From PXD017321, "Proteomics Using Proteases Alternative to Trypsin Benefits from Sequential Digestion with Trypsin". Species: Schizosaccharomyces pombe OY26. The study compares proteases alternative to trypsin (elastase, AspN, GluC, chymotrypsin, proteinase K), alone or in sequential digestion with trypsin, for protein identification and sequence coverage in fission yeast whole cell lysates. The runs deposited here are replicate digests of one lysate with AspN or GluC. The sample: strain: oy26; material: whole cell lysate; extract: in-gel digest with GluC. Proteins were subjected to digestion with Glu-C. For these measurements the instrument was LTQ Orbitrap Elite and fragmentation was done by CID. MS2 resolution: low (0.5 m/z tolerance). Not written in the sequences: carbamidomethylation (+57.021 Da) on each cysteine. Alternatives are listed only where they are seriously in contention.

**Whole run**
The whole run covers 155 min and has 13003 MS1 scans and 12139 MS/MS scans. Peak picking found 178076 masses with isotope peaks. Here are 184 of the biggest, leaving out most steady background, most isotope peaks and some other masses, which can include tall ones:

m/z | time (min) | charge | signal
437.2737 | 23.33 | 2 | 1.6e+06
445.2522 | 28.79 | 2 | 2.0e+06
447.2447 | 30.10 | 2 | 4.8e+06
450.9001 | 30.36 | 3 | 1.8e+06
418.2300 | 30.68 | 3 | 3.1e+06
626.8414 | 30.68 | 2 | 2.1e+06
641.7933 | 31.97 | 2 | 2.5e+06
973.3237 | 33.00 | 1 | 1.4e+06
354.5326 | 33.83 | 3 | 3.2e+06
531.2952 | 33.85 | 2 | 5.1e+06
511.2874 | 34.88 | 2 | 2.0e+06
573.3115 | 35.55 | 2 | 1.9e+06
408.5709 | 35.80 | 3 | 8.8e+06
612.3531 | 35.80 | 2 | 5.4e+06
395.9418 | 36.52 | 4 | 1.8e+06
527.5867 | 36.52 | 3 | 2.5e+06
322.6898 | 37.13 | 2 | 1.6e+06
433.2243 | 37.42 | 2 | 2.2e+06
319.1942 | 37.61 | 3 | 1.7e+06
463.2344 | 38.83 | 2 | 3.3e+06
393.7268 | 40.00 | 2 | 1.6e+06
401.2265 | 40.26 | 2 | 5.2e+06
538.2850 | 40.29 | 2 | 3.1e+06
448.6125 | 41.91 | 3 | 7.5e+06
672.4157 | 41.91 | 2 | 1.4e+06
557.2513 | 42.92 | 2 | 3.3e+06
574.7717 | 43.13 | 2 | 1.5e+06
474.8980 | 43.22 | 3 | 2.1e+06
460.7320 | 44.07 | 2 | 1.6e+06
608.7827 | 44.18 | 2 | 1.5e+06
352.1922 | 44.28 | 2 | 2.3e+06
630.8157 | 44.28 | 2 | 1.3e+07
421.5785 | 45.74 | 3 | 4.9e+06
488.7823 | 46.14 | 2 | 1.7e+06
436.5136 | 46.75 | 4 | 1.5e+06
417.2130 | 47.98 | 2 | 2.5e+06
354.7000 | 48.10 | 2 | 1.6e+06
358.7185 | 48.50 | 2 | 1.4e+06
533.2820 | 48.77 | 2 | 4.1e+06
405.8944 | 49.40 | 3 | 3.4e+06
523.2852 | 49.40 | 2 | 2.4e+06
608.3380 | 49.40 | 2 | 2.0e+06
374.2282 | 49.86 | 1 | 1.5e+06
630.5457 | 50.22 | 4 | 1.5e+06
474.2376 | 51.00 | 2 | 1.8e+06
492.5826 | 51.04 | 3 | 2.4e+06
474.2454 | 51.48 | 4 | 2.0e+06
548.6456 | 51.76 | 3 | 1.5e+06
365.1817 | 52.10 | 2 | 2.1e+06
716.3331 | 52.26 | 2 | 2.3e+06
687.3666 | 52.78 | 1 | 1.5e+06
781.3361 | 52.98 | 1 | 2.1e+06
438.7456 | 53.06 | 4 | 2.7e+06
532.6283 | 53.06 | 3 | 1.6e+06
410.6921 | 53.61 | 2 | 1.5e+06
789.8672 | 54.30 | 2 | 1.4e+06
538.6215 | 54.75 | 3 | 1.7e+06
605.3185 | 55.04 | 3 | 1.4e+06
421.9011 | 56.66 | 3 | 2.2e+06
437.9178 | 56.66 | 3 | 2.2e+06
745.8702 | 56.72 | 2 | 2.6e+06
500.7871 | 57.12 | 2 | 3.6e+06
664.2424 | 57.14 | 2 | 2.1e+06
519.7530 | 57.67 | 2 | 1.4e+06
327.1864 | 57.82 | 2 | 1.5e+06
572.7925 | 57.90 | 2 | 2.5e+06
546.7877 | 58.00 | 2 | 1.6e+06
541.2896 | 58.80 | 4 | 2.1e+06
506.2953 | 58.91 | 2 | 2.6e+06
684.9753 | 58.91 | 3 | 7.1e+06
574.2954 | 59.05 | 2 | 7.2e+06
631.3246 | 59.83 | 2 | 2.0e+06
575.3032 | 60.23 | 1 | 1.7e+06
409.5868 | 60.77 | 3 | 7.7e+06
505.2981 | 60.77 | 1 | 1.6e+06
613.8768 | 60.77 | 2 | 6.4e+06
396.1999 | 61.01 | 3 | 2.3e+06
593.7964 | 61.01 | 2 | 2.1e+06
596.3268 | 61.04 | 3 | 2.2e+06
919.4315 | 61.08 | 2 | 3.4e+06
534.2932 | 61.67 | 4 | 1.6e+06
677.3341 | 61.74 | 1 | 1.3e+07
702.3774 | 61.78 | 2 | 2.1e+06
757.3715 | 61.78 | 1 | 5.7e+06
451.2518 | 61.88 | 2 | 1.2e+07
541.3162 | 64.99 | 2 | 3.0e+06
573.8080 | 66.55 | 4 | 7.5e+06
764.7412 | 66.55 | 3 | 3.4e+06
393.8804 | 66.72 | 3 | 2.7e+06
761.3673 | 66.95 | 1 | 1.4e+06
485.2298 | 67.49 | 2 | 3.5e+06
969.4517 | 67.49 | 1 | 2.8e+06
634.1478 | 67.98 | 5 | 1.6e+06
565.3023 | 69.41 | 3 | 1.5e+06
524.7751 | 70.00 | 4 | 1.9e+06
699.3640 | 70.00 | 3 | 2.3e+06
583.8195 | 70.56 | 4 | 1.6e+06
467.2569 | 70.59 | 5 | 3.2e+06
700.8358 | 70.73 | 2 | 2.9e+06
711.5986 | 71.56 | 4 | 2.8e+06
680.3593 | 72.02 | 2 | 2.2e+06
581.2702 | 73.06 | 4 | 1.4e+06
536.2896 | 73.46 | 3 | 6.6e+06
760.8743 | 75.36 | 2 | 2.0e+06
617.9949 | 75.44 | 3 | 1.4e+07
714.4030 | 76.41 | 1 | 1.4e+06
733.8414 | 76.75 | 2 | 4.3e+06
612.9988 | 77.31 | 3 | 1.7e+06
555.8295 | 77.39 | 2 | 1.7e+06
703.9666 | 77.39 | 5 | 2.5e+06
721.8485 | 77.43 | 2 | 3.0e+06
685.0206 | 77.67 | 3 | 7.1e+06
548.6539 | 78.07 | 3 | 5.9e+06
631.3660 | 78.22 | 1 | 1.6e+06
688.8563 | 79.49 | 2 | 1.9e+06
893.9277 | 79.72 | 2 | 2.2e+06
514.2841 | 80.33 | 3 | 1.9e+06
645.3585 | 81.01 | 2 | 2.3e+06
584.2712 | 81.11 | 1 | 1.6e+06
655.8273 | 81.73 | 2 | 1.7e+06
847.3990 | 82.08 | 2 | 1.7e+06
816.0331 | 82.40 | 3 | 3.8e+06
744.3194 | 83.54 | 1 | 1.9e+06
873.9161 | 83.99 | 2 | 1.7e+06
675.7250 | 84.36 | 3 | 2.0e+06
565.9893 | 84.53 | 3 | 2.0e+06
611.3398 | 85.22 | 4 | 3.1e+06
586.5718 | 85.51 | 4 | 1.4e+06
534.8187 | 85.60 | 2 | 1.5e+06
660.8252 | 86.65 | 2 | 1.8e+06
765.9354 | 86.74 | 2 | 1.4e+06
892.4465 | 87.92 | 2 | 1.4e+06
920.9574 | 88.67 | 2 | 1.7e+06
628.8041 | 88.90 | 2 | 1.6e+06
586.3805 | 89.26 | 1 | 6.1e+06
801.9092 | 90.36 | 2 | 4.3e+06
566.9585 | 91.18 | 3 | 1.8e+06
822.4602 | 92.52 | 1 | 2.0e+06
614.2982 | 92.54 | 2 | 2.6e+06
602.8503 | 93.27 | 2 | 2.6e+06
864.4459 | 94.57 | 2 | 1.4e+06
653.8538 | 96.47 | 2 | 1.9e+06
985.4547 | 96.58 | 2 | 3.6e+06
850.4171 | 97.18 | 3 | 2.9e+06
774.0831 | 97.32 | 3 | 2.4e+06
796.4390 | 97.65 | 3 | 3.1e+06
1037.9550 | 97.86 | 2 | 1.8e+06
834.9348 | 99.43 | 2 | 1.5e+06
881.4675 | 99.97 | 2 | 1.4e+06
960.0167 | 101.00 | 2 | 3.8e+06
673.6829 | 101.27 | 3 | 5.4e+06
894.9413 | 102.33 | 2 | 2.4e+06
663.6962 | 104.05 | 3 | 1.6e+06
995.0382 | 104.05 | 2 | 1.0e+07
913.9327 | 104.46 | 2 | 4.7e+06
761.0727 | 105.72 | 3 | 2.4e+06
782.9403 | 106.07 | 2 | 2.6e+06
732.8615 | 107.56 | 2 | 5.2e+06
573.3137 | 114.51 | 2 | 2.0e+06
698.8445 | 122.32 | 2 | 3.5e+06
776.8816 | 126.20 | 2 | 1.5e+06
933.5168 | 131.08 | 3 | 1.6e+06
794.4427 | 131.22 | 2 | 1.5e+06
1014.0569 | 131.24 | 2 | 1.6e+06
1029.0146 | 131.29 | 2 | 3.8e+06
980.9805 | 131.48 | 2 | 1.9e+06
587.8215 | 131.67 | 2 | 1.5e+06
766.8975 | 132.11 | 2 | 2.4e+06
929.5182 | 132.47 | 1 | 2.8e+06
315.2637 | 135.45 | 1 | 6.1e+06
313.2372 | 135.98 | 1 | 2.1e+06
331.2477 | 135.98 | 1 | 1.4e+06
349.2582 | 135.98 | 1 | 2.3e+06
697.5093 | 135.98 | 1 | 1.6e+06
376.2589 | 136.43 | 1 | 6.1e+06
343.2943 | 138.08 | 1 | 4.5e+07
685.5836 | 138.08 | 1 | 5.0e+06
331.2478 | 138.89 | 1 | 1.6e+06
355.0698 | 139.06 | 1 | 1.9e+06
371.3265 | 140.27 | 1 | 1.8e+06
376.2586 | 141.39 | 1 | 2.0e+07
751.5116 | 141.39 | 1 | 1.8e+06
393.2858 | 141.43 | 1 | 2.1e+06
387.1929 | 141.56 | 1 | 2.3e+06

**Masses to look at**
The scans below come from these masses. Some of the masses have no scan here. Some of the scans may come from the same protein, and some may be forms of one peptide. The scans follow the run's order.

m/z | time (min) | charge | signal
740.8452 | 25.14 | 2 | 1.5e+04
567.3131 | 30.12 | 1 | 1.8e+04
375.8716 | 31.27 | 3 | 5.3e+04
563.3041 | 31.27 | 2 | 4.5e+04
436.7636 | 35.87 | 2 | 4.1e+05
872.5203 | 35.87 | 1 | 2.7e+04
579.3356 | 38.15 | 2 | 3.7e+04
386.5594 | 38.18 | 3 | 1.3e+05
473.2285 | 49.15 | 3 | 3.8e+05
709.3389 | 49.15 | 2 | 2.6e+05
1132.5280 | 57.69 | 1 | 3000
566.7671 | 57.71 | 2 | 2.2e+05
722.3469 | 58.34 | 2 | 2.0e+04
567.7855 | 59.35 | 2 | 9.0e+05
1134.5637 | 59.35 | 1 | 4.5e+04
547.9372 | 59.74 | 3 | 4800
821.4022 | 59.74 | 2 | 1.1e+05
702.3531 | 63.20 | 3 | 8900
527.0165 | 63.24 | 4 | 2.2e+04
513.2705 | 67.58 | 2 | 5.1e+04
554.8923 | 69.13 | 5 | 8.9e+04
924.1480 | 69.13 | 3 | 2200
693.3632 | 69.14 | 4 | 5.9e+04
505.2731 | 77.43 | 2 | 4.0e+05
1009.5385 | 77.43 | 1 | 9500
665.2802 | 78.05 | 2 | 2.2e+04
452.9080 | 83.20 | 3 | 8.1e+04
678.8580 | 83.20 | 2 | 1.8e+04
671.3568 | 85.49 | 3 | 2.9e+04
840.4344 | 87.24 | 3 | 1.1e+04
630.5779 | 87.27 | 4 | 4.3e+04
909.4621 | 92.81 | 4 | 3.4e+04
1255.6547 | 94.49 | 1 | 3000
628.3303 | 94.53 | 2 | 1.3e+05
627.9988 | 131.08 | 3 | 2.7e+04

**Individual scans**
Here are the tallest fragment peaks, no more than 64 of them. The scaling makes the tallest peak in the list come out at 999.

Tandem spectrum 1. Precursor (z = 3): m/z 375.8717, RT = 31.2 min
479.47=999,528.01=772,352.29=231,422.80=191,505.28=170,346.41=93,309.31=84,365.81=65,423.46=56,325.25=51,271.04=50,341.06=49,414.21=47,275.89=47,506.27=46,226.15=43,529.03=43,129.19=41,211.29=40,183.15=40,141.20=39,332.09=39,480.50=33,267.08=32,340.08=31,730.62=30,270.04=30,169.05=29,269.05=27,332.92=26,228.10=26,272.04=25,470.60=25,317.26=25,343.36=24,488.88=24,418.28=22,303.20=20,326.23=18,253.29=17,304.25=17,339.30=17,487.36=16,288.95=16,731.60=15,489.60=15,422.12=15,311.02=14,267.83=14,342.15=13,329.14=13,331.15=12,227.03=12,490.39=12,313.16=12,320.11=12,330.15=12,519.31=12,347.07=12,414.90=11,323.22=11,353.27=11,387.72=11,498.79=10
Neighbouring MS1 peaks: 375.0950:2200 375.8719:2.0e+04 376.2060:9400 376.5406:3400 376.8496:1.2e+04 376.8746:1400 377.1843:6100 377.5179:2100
What it could be:
#1 APLNPKSNRE 0.99
From: Actin (act1, P10989)
Ion assignments:
169.05: b2
317.26: y5^2
352.29: y9^3
365.81: y6^2
418.28: y3
422.80: y7^2
479.47: y8^2
505.28: y4
506.27: y4+i
528.01: y9^2

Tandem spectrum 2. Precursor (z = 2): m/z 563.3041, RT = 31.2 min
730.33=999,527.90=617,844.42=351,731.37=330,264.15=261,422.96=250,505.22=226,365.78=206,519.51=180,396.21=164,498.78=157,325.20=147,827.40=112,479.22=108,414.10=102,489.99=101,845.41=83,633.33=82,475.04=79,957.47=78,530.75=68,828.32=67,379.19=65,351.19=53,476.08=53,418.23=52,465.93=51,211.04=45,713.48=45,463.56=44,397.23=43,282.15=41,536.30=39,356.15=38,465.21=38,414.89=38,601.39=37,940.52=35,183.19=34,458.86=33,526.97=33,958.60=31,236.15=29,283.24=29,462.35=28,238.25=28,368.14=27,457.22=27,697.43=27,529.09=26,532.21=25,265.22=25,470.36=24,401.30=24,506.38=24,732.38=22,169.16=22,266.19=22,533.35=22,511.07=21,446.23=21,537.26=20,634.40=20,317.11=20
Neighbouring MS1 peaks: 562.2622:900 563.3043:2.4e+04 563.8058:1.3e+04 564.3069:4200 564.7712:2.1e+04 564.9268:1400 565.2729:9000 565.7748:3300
Same neutral mass as scan 1, in a different charge state and at about the same time. The peaks in common include that scan's b2, y3, y4, y6^2, y7^2, y8^2 and y9^2.
What it could be:
#1 APLNPKSNRE 0.99
From: Actin (act1, P10989)
Ion assignments:
169.16: b2
264.15: b3-18
282.15: b3
365.78: y6^2
368.14: a4
379.19: b4-17
396.21: b4
397.23: b4+i
418.23: y3
422.96: y7^2
479.22: y8^2
489.99: b9^2
505.22: y4
506.38: y4+i
527.90: y9^2
633.33: y5
634.40: y5+i
730.33: y6
731.37: y6+i
827.40: y7-17
828.32: y7-17+i
844.42: y7
845.41: y7+i
940.52: y8-17
957.47: y8
958.60: y8+i

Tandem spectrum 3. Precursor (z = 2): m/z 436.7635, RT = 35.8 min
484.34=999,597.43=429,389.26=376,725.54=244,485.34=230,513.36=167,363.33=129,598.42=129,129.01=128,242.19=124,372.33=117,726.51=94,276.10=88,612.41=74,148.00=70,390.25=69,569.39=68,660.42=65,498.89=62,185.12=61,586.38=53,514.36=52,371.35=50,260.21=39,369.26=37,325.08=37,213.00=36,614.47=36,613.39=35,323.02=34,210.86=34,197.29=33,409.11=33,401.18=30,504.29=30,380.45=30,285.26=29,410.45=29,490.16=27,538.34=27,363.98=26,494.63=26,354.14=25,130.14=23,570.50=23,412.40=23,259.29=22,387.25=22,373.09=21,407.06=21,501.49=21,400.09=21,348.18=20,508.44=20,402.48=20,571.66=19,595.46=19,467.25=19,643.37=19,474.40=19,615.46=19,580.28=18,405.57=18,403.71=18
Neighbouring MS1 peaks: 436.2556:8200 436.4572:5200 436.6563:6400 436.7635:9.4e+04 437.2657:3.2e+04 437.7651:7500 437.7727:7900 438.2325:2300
What it could be:
#1 IVRDIKE 0.99
From: Actin (act1, P10989)
Ion assignments:
148.00: y1
185.12: a2
276.10: y2
363.33: b6^2
369.26: b3
372.33: y3-17
389.26: y3
390.25: y3+i
467.25: b4-17
484.34: b4
485.34: b4+i
504.29: y4
569.39: a5
597.43: b5
598.42: b5+i
660.42: y5
725.54: b6
726.51: b6+i

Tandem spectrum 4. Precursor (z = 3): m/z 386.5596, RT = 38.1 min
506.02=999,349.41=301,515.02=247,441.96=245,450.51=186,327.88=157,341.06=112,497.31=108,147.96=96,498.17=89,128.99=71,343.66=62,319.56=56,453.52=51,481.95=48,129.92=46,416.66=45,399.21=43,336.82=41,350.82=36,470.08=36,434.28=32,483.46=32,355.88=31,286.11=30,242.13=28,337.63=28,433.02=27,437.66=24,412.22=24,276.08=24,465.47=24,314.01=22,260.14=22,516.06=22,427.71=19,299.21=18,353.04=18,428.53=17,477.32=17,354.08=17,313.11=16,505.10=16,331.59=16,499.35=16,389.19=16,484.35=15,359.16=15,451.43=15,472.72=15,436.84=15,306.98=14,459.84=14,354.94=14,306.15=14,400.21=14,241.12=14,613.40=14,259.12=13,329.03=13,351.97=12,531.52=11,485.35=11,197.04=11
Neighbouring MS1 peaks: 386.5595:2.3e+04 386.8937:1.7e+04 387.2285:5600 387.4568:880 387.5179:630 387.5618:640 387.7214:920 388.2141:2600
Compared with scan 3, this peptide measures about 285.14 Da heavier. Shared peaks include scan 3's y1 and y2. Moved by the same mass, divided by the ion's charge: scan 3's b6^2 to 506.02 (b8^2 here).
What it could be:
#1 REIVRDIKE 0.99
From: Actin (act1, P10989)
Ion assignments:
128.99: a1
147.96: y1
276.08: y2
286.11: b2
327.88: b5^2
399.21: b3
400.21: b3+i
441.96: b7^2
506.02: b8^2

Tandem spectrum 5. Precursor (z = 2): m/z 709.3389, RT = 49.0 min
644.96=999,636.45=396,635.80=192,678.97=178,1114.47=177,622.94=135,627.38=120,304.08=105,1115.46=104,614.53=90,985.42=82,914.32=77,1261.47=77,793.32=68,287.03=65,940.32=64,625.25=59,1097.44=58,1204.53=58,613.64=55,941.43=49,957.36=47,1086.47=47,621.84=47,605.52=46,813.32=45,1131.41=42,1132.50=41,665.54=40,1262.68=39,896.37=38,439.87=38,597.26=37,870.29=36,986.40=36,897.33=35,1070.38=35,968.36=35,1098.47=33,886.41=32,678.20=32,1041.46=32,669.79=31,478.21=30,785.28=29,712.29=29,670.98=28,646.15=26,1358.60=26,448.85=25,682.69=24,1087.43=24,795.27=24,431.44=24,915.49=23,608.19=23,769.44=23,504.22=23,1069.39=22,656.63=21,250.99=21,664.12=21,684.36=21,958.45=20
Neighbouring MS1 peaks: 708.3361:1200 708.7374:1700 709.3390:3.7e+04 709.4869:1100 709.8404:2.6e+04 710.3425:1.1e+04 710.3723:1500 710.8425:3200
What it could be:
#1 RGYTFSTTAERE 0.99
From: Actin (act1, P10989)
Ion assignments:
287.03: y2-17
304.08: y2
478.21: b4
504.22: y4
597.26: a5
608.19: b5-17
625.25: b5
635.80: b11^2
712.29: b6
793.32: y7
795.27: b7-18
813.32: b7
886.41: a8
896.37: b8-18
914.32: b8
915.49: b8+i
940.32: y8
941.43: y8+i
968.36: b9-17
985.42: b9
986.40: b9+i
1041.46: y9
1086.47: a10
1097.44: b10-17
1098.47: b10-17+i
1114.47: b10
1115.46: b10+i
1204.53: y10
1261.47: y11

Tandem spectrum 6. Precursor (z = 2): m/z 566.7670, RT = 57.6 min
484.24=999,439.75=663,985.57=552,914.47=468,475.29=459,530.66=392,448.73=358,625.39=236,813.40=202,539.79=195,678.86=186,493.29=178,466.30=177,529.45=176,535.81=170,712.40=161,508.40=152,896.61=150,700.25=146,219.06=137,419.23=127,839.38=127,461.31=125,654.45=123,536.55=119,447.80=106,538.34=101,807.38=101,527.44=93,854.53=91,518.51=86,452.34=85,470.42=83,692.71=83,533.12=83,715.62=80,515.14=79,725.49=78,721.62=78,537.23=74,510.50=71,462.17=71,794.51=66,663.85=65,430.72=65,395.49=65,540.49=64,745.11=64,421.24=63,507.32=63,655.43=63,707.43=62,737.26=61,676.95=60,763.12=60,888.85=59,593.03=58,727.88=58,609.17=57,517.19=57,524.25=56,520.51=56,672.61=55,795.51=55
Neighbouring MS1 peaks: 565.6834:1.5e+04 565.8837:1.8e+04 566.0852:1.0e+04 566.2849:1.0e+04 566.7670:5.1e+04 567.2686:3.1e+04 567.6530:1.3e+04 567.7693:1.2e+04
Relative to scan 5, this peptide measures about 285.14 Da lighter. Shared peaks include scan 5's b5, b6, b7, b8 and b9. Shifted by that mass, divided by the ion's charge: scan 5's b11^2 to 493.29 (b9^2 here), y4 to 219.06 (y2 here), y7 to 508.40 (y5 here).
What it could be:
#1 RGYTFSTTAE 0.99
From: Actin (act1, P10989)
Ion assignments:
219.06: y2
421.24: y4
461.31: b4-17
493.29: b9^2
508.40: y5
625.39: b5
712.40: b6
813.40: b7
914.47: b8
985.57: b9

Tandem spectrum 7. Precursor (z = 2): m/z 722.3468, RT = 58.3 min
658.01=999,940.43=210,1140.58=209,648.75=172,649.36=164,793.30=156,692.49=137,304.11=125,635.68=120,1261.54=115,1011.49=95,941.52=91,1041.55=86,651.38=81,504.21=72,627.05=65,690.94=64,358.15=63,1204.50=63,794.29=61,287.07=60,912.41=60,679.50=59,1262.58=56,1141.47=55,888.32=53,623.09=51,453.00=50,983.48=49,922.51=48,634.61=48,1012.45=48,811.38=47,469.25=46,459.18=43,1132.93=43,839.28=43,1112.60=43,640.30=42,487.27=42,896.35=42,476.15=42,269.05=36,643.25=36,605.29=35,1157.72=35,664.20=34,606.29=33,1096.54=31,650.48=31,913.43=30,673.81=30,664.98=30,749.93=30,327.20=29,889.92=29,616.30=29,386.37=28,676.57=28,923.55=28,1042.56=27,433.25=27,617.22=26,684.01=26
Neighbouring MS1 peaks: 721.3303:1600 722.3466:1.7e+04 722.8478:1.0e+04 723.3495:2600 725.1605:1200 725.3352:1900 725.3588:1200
Against scan 5, the neutral mass is about 26.02 Da heavier. Recurring here: scan 5's y2, y7, y9, y10 and y11. Moved by the same mass, divided by the ion's charge: that scan's b5 to 651.38, b9 to 1011.49, b10 to 1140.58, b11^2 to 648.75.
What it could be:
#1 (+26.02)-RGYTFSTTAERE 0.90
From: Actin (act1, P10989)
Ion assignments:
287.07: y2-17
304.11: y2
433.25: y3
476.15: a4
605.29: y5
648.75: b11^2
651.38: b5
793.30: y7
794.29: y7+i
811.38: a7
912.41: a8
940.43: y8 or b8
983.48: a9
1011.49: b9
1012.45: b9+i
1041.55: y9
1042.56: y9+i
1140.58: b10
1141.47: b10+i
1204.50: y10
1261.54: y11
1262.58: y11+i

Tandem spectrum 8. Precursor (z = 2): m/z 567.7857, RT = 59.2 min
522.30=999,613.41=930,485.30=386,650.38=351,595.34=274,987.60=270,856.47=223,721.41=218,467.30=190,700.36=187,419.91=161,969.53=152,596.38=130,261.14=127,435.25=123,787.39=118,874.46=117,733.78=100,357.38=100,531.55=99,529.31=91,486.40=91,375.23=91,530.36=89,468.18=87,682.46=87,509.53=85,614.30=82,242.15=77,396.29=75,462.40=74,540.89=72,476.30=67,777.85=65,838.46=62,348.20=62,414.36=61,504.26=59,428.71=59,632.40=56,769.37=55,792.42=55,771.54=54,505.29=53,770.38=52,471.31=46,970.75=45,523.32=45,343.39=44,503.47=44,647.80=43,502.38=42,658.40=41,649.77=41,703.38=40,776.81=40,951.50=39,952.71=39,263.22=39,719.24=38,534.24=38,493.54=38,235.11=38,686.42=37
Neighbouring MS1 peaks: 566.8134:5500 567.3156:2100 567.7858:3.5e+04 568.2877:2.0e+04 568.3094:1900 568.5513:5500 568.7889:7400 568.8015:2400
What it could be:
#1 LQTAAQSSSLE 0.99
From: Actin (act1, P10989)
Ion assignments:
242.15: b2
261.14: y2
348.20: y3
396.29: b4-18
414.36: b4
435.25: y4
467.30: b5-18
485.30: b5
486.40: b5+i
504.26: y5-18
522.30: y5
523.32: y5+i
595.34: b6-18
613.41: b6
614.30: b6+i
632.40: y6-18
650.38: y6
682.46: b7-18
700.36: b7
703.38: y7-18
721.41: y7
769.37: b8-18
787.39: b8
792.42: y8
856.47: b9-18
874.46: b9
969.53: b10-18
987.60: b10

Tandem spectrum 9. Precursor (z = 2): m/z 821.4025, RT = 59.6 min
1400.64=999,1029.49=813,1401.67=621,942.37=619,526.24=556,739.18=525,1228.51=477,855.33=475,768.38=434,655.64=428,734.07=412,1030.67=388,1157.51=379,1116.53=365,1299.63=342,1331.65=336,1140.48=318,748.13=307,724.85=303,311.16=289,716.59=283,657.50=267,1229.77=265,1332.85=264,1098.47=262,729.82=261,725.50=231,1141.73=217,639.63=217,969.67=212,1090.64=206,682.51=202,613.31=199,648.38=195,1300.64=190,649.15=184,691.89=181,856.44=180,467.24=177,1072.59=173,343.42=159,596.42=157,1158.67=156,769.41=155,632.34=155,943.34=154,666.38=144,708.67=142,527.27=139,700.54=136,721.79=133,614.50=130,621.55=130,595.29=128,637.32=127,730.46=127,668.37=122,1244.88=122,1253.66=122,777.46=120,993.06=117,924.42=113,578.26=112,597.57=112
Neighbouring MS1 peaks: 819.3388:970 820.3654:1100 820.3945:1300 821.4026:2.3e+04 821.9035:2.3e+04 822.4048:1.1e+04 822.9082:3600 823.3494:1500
Compared with scan 8, this peptide measures about 507.23 Da heavier. The peaks in common include scan 8's b6. Moved by the same mass: scan 8's y2 to 768.38 (y6 here), y3 to 855.33 (y7 here), y4 to 942.37 (y8 here), y5 to 1029.49 (y9 here), y6 to 1157.51 (y10 here).
What it could be:
#1 LQTAAQSSSLEKSYE 0.99
From: Actin (act1, P10989)
Ion assignments:
311.16: y2
467.24: b5-18
526.24: y4
527.27: y4+i
595.29: b6-18
596.42: b6-17
613.31: b6
637.32: y5-18
666.38: b13^2
748.13: b14^2
768.38: y6
855.33: y7
924.42: y8-18
942.37: y8
943.34: y8+i
1029.49: y9
1030.67: y9+i
1098.47: b11-18
1116.53: b11
1157.51: y10
1158.67: y10+i
1228.51: y11
1299.63: y12
1300.64: y12+i
1331.65: b13
1400.64: y13
1401.67: y13+i

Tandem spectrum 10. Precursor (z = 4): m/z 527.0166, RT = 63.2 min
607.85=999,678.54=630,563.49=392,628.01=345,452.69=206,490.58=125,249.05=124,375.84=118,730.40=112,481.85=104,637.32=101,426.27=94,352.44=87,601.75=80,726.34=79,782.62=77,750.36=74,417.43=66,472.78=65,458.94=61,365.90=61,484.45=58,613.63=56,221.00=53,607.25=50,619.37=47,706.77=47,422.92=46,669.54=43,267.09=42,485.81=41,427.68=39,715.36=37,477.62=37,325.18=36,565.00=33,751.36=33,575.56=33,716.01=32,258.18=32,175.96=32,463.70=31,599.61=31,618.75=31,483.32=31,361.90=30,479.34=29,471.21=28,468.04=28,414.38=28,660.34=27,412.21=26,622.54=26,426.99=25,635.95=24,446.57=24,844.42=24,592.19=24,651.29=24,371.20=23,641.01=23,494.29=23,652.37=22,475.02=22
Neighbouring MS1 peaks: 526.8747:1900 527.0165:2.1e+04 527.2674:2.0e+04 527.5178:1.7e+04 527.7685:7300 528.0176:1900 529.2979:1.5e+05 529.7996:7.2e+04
What it could be:
#1 EHPCLLTEAPLNPKSNRE 0.99
From: Actin (act1, P10989)
Ion assignments:
249.05: b2-18
267.09: b2
352.44: y9^3
375.84: b6^2 or y10^3
426.27: b7^2
452.69: y12^3
481.85: b8-18^2
490.58: y13^3 or b8^2
563.49: y10^2
607.85: y16-18^3
628.01: y11^2
637.32: b5
678.54: y12^2
730.40: y6
750.36: b6
751.36: b6+i

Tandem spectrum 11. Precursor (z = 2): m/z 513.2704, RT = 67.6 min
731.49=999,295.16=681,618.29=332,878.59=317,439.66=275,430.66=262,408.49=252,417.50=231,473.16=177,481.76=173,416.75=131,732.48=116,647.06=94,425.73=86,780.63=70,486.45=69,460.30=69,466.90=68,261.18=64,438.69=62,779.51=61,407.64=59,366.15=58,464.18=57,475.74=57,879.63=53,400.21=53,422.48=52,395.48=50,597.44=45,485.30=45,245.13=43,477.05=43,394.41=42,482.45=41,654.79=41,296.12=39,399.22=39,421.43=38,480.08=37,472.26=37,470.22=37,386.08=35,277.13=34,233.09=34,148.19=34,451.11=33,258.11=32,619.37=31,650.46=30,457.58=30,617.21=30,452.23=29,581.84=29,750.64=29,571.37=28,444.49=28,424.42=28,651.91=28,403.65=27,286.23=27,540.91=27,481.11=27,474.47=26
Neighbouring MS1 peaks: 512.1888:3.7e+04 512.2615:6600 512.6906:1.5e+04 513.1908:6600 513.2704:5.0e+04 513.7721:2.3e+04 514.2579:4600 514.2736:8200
What it could be:
#1 KM(+15.99)TQIIFE 0.95
From: Actin (act1, P10989)
Ion assignments:
148.19: y1
258.11: b2-18
295.16: y2
618.29: b5
619.37: b5+i
731.49: b6
878.59: b7
879.63: b7+i

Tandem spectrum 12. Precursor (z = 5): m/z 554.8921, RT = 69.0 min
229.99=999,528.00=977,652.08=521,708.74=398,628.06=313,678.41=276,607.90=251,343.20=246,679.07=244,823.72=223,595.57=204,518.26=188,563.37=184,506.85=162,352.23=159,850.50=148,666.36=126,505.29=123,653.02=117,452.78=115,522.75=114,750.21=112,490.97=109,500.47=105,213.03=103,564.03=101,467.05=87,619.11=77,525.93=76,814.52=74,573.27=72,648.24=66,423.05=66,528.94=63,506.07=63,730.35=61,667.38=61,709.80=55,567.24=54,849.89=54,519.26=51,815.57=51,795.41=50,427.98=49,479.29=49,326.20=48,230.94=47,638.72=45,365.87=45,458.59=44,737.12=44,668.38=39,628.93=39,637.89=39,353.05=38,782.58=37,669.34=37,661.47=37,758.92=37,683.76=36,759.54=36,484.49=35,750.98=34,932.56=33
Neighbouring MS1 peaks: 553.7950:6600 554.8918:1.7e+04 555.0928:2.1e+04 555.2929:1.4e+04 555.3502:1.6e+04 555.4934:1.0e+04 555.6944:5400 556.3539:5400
Compared with scan 10, the neutral mass is about 665.39 Da heavier. The peaks in common include that scan's y6, y10^2, y11^2, y12^2 and y12^3. Moved by the same mass, divided by the ion's charge: that scan's b2 to 932.56 (b8 here), b7^2 to 758.92 (b13^2 here).
What it could be:
#1 LRVAPEEHPCLLTEAPLNPKSNRE 0.99
From: Actin (act1, P10989)
Ion assignments:
352.23: b3-17
353.05: b3-17+i
452.78: y12^3
505.29: y4
528.00: y9^2 or y14^3
563.37: y10^2
595.57: b10^2
628.06: y11^2
652.08: b11^2
666.36: b6
667.38: b6+i
678.41: y12^2
708.74: b12^2
730.35: y6
758.92: b13^2
795.41: b7
823.72: b14^2
932.56: b8

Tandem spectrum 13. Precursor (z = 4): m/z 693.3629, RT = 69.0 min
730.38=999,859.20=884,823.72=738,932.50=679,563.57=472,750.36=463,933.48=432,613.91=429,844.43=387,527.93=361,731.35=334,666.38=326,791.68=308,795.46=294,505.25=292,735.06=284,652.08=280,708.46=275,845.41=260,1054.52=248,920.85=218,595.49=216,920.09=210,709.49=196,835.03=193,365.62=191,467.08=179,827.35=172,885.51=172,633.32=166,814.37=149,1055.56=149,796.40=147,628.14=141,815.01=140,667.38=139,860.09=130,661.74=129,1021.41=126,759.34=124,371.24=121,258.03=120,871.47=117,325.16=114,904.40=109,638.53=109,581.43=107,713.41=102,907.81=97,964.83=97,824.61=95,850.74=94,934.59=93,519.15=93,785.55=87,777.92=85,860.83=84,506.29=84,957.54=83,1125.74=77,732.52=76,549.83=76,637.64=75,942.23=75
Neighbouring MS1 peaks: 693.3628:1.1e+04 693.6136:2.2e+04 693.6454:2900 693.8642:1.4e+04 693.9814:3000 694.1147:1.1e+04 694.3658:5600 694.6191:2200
The same neutral mass as scan 12, in a different charge state and at about the same time. Recurring here: scan 12's b8, b10^2, b11^2, b12^2, b14^2, y4, y6 and y10^2.
What it could be:
#1 LRVAPEEHPCLLTEAPLNPKSNRE 0.99
From: Actin (act1, P10989)
Ion assignments:
505.25: y4
506.29: y4+i
527.93: y9^2 or y14^3
563.57: y10^2
595.49: b10^2
613.91: y16^3
633.32: y5
652.08: b11^2
666.38: b6
667.38: b6+i
708.46: b12^2
713.41: b19^3 or y6-17
730.38: y6
731.35: y6+i
735.06: y13^2
791.68: y14^2
795.46: b7
796.40: b7+i
823.72: b14^2
844.43: y7
845.41: y7+i
859.20: b15^2
871.47: y15^2
907.81: b16^2
920.09: y16^2
932.50: b8
933.48: b8+i
957.54: y8
1054.52: y9
1055.56: y9+i
1125.74: y10

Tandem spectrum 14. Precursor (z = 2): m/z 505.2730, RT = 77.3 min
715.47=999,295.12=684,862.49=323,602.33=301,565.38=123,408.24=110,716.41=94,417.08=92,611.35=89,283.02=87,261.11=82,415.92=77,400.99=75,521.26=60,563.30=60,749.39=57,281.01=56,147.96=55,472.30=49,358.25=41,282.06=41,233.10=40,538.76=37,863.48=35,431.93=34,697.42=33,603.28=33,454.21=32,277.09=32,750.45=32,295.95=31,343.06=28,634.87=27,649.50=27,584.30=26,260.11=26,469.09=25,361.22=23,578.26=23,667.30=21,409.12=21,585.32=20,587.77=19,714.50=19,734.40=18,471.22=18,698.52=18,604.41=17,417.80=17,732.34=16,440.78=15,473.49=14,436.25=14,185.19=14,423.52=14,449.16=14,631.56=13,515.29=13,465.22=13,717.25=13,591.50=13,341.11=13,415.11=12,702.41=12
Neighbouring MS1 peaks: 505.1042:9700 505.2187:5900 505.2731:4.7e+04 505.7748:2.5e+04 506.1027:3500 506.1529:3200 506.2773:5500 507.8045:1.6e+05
Against scan 11, the neutral mass is about 15.99 Da lighter. Recurring here: that scan's y1 and y2. Moved by the same mass: scan 11's b5 to 602.33, b6 to 715.47, b7 to 862.49.
What it could be:
#1 KMTQIIFE 0.99
From: Actin (act1, P10989)
Ion assignments:
147.96: y1
260.11: b2
277.09: y2-18
295.12: y2
361.22: b3
408.24: y3
409.12: y3+i
472.30: b4-17
473.49: b4-17+i
521.26: y4
584.30: b5-18
602.33: b5
603.28: b5+i
649.50: y5
697.42: b6-18
698.52: b6-18+i
715.47: b6
716.41: b6+i
862.49: b7

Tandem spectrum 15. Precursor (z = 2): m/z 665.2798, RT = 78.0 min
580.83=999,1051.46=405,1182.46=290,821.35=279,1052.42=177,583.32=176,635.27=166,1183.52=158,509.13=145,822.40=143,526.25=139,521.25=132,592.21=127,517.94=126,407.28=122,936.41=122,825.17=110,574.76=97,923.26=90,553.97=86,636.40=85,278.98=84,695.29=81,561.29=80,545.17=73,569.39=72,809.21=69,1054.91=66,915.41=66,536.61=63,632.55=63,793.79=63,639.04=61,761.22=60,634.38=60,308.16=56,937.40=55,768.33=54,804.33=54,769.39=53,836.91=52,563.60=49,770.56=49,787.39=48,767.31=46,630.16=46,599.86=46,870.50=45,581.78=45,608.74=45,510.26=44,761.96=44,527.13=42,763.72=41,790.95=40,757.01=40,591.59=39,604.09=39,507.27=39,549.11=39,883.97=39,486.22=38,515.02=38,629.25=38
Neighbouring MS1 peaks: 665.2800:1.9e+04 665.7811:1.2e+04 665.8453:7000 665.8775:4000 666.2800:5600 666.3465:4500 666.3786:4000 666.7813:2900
What it could be:
#1 HGIVNNWDDME 0.99
From: Actin (act1, P10989)
Ion assignments:
278.98: y2
308.16: b3
407.28: b4
509.13: y4
510.26: y4+i
521.25: b5
526.25: b9^2
635.27: b6
636.40: b6+i
695.29: y5
804.33: b7-17
809.21: y6
821.35: b7
822.40: b7+i
923.26: y7
936.41: b8
937.40: b8+i
1051.46: b9
1052.42: b9+i
1182.46: b10
1183.52: b10+i

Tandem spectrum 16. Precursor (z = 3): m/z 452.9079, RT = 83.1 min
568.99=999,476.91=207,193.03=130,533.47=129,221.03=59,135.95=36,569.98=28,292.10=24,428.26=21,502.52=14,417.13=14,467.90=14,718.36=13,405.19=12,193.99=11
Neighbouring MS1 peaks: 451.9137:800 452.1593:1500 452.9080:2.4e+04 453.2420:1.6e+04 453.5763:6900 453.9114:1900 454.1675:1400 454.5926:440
What it could be:
#1 GYALPHAIMRLD 0.90
From: Actin (act1, P10989)
Ion assignments:
135.95: imm(Y)
193.03: a2
221.03: b2
292.10: b3
405.19: b4
428.26: y7^2
476.91: y8^2
533.47: y9^2
568.99: y10^2
718.36: y6

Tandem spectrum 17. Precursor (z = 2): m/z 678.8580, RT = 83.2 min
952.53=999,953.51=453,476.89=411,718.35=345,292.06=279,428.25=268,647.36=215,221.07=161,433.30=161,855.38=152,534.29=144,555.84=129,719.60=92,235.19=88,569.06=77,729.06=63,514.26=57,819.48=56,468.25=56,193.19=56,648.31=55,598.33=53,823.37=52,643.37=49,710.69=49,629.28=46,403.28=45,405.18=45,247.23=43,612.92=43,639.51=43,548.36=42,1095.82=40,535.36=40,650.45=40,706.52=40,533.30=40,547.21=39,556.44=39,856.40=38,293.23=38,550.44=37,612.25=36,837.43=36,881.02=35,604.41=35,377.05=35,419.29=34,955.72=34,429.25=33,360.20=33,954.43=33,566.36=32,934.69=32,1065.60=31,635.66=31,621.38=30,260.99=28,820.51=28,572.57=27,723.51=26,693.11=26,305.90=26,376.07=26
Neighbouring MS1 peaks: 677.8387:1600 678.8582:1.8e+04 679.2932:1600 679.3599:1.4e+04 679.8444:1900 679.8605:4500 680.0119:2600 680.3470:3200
The same neutral mass as scan 16, at another charge and at about the same time. Recurring here: that scan's b2, b3, b4, y6, y7^2, y8^2 and y9^2.
What it could be:
#1 GYALPHAIMRLD 0.99
From: Actin (act1, P10989)
Ion assignments:
221.07: b2
247.23: y2
292.06: b3
403.28: y3
405.18: b4
428.25: y7^2
476.89: y8^2
533.30: y9^2
534.29: y4
535.36: y4+i
555.84: b10^2
621.38: b6-18
629.28: y5-18
647.36: y5
648.31: y5+i
718.35: y6
823.37: b8
837.43: y7-18
855.38: y7
856.40: y7+i
952.53: y8
953.51: y8+i
1065.60: y9

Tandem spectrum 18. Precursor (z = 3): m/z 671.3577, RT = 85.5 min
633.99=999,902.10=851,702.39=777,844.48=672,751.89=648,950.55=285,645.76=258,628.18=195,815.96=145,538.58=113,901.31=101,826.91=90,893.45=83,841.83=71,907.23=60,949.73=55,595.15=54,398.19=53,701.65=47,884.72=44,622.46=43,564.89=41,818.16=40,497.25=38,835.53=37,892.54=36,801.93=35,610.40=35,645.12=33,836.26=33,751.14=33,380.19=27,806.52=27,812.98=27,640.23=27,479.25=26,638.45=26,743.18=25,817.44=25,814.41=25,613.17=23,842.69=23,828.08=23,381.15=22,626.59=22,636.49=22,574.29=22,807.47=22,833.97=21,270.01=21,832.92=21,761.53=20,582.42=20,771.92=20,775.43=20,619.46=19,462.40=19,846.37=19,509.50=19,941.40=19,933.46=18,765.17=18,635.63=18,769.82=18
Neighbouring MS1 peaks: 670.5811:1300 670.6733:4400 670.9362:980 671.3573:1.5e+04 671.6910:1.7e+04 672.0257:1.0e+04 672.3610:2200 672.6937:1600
What it could be:
#1 LPDGQVITIGNERFRAPE 0.90
From: Actin (act1, P10989)
Ion assignments:
538.58: y9^2
633.99: y17^3
645.76: y11^2
751.89: y13^2
901.31: y16^2

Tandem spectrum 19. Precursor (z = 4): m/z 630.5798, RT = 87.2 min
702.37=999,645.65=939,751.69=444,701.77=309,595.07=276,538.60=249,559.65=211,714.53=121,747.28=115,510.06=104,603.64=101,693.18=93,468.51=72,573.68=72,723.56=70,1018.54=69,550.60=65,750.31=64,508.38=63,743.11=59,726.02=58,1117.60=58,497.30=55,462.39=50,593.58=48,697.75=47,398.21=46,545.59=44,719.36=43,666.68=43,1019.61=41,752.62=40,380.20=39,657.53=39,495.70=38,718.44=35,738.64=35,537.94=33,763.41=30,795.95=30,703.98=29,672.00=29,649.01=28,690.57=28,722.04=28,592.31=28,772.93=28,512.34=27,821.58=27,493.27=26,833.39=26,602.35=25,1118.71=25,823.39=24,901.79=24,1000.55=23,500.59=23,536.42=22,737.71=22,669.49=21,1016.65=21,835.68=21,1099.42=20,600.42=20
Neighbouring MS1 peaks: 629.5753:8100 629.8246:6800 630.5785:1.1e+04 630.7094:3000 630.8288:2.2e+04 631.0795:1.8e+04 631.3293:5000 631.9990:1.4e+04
What it could be:
#1 KSYELPDGQVITIGNERFRAPE 0.90
From: Actin (act1, P10989)
Ion assignments:
508.38: b4
510.06: b9^2 or y8^2
538.60: y9^2 or y14-17^3
559.65: b10^2
595.07: y10^2
645.65: y11^2
693.18: y12-18^2
702.37: y12^2
718.44: b6
751.69: y13^2 or b14^2
833.39: b7
1117.60: b10
1118.71: b10+i

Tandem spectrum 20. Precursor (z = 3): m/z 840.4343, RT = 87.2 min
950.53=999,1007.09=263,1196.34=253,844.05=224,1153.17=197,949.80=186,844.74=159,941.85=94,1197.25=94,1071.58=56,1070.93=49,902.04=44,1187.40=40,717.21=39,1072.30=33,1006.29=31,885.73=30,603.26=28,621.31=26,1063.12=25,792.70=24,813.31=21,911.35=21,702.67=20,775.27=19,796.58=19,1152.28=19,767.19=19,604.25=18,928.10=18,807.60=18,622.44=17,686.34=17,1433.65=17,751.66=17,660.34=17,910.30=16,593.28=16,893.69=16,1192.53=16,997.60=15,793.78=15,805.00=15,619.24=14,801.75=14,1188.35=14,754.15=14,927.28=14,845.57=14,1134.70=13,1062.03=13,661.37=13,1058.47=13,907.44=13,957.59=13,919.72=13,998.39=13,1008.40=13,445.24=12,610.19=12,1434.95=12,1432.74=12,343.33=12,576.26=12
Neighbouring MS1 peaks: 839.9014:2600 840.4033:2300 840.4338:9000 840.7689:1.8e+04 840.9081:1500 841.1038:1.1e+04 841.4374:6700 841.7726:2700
What it could be:
#1 KSYELPDGQVITIGNERFRAPE 0.99
From: Actin (act1, P10989)
Ion assignments:
603.26: b5-18
621.31: b5
844.05: y15^2
941.85: b17-18^2 or y17-17^2
949.80: y17^2
1070.93: y19^2
1196.34: y21^2

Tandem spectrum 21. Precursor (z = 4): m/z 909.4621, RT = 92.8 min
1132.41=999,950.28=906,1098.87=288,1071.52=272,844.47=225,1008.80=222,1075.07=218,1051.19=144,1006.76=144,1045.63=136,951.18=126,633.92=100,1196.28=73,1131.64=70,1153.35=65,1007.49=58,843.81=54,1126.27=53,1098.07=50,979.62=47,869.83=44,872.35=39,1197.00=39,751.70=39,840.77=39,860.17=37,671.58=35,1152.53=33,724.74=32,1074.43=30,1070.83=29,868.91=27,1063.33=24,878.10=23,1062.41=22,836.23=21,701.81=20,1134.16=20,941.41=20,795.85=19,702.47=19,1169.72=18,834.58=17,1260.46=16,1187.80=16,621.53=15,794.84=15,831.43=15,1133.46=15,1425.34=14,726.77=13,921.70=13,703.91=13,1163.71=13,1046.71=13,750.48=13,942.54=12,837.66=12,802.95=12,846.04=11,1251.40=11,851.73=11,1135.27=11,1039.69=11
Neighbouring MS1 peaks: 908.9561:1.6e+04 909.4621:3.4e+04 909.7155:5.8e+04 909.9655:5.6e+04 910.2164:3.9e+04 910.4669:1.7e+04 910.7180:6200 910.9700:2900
What it could be:
#1 LQTAAQSSSLEKSYELPDGQVITIGNERFRAPE 0.98
From: Actin (act1, P10989)
Ion assignments:
633.92: y17^3
868.91: b16^2
950.28: y17^2 or y25^3
1006.76: y18^2
1051.19: y28^3
1071.52: y19^2
1152.53: y20^2
1196.28: y21^2

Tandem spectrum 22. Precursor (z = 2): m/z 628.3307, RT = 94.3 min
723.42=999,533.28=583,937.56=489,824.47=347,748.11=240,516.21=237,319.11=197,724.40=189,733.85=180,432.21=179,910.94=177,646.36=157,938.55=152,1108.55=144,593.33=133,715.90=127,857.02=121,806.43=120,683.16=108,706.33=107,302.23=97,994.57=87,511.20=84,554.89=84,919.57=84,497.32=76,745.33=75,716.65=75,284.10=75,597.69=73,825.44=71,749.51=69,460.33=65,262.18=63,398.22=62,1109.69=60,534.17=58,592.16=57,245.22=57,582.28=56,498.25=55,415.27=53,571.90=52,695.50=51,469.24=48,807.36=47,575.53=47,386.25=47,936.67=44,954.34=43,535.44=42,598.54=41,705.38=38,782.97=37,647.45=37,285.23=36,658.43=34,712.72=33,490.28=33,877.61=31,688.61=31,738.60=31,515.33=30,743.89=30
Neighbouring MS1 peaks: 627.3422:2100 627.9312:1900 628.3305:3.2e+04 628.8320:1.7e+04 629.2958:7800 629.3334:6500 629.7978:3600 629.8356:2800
What it could be:
#1 LPDGQVITIGNE 0.99
From: Actin (act1, P10989)
Ion assignments:
262.18: y2
319.11: y3
415.27: y4-17
432.21: y4
511.20: b5
515.33: y5-18
516.21: y5-17
533.28: y5
534.17: y5+i
582.28: a6
593.33: b6-17
646.36: y6
647.45: y6+i
705.38: b7-18
706.33: b7-17
723.42: b7
724.40: b7+i
745.33: y7
806.43: b8-18
824.47: b8
825.44: b8+i
919.57: b9-18
937.56: b9
938.55: b9+i
994.57: b10
1108.55: b11
1109.69: b11+i

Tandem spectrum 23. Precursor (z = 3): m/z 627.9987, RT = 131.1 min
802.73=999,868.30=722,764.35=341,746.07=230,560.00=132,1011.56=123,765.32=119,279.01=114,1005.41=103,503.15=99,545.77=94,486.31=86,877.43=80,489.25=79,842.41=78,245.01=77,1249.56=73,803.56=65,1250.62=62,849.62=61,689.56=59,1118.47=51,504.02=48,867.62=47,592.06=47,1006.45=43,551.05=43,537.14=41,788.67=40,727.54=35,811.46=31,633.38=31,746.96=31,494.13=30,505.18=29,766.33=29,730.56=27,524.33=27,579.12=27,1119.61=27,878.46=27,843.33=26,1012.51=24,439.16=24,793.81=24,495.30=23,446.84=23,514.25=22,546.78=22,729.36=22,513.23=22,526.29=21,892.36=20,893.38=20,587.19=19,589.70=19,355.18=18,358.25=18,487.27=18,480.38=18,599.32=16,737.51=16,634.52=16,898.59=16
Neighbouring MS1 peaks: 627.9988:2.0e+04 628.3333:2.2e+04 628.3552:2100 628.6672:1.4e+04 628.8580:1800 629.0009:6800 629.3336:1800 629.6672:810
What it could be:
#1 LAGRDLTDYLMKILME 0.99
From: Actin (act1, P10989)
Ion assignments:
279.01: y2
439.16: y7^2
503.15: b9^2
513.23: b5
560.00: b10^2
633.38: y5
634.52: y5+i
746.07: b13^2
764.35: y6
765.32: y6+i
802.73: b14^2
842.41: b8
843.33: b8+i
849.62: y14^2
868.30: b15^2
877.43: y7
878.46: y7+i
1005.41: b9
1006.45: b9+i
1118.47: b10
1119.61: b10+i
1249.56: b11
1250.62: b11+i

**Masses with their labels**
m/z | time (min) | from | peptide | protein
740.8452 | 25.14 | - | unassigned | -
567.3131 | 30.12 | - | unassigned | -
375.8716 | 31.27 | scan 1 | APLNPKSNRE | act1
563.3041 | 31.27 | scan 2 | APLNPKSNRE | act1
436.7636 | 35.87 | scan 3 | IVRDIKE | act1
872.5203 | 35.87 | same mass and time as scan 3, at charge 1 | IVRDIKE | act1
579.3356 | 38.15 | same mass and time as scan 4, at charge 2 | REIVRDIKE | act1
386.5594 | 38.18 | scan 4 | REIVRDIKE | act1
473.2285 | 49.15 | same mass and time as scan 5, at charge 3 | RGYTFSTTAERE | act1
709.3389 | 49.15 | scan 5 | RGYTFSTTAERE | act1
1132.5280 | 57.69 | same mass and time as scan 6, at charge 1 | RGYTFSTTAE | act1
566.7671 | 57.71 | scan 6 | RGYTFSTTAE | act1
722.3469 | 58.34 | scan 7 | (+26.02)-RGYTFSTTAERE | act1
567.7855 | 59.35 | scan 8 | LQTAAQSSSLE | act1
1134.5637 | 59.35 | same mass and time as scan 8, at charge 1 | LQTAAQSSSLE | act1
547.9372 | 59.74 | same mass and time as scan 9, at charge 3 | LQTAAQSSSLEKSYE | act1
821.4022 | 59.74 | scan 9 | LQTAAQSSSLEKSYE | act1
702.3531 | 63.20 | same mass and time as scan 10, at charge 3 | EHPCLLTEAPLNPKSNRE | act1
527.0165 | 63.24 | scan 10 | EHPCLLTEAPLNPKSNRE | act1
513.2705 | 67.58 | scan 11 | KM(+15.99)TQIIFE | act1
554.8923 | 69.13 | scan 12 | LRVAPEEHPCLLTEAPLNPKSNRE | act1
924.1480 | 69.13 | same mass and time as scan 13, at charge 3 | LRVAPEEHPCLLTEAPLNPKSNRE | act1
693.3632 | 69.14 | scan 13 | LRVAPEEHPCLLTEAPLNPKSNRE | act1
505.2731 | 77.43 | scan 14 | KMTQIIFE | act1
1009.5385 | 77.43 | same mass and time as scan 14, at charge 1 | KMTQIIFE | act1
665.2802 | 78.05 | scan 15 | HGIVNNWDDME | act1
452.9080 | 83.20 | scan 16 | GYALPHAIMRLD | act1
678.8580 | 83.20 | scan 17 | GYALPHAIMRLD | act1
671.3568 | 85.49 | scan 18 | LPDGQVITIGNERFRAPE | act1
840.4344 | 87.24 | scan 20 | KSYELPDGQVITIGNERFRAPE | act1
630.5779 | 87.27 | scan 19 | KSYELPDGQVITIGNERFRAPE | act1
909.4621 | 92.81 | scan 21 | LQTAAQSSSLEKSYELPDGQVITIGNERFRAPE | act1
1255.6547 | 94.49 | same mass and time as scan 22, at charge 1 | LPDGQVITIGNE | act1
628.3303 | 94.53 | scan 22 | LPDGQVITIGNE | act1
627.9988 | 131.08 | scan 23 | LAGRDLTDYLMKILME | act1

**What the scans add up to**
- Scans 1, 2, 3, 4, 5, 6, 7, 8, 9, 10, 11, 12, 13, 14, 15, 16, 17, 18, 19, 20, 21, 22 and 23: 17 peptides of Actin (act1, P10989). These scans cover residues 73-83, 94-125, 168-214 and 227-259 of its 375 residues.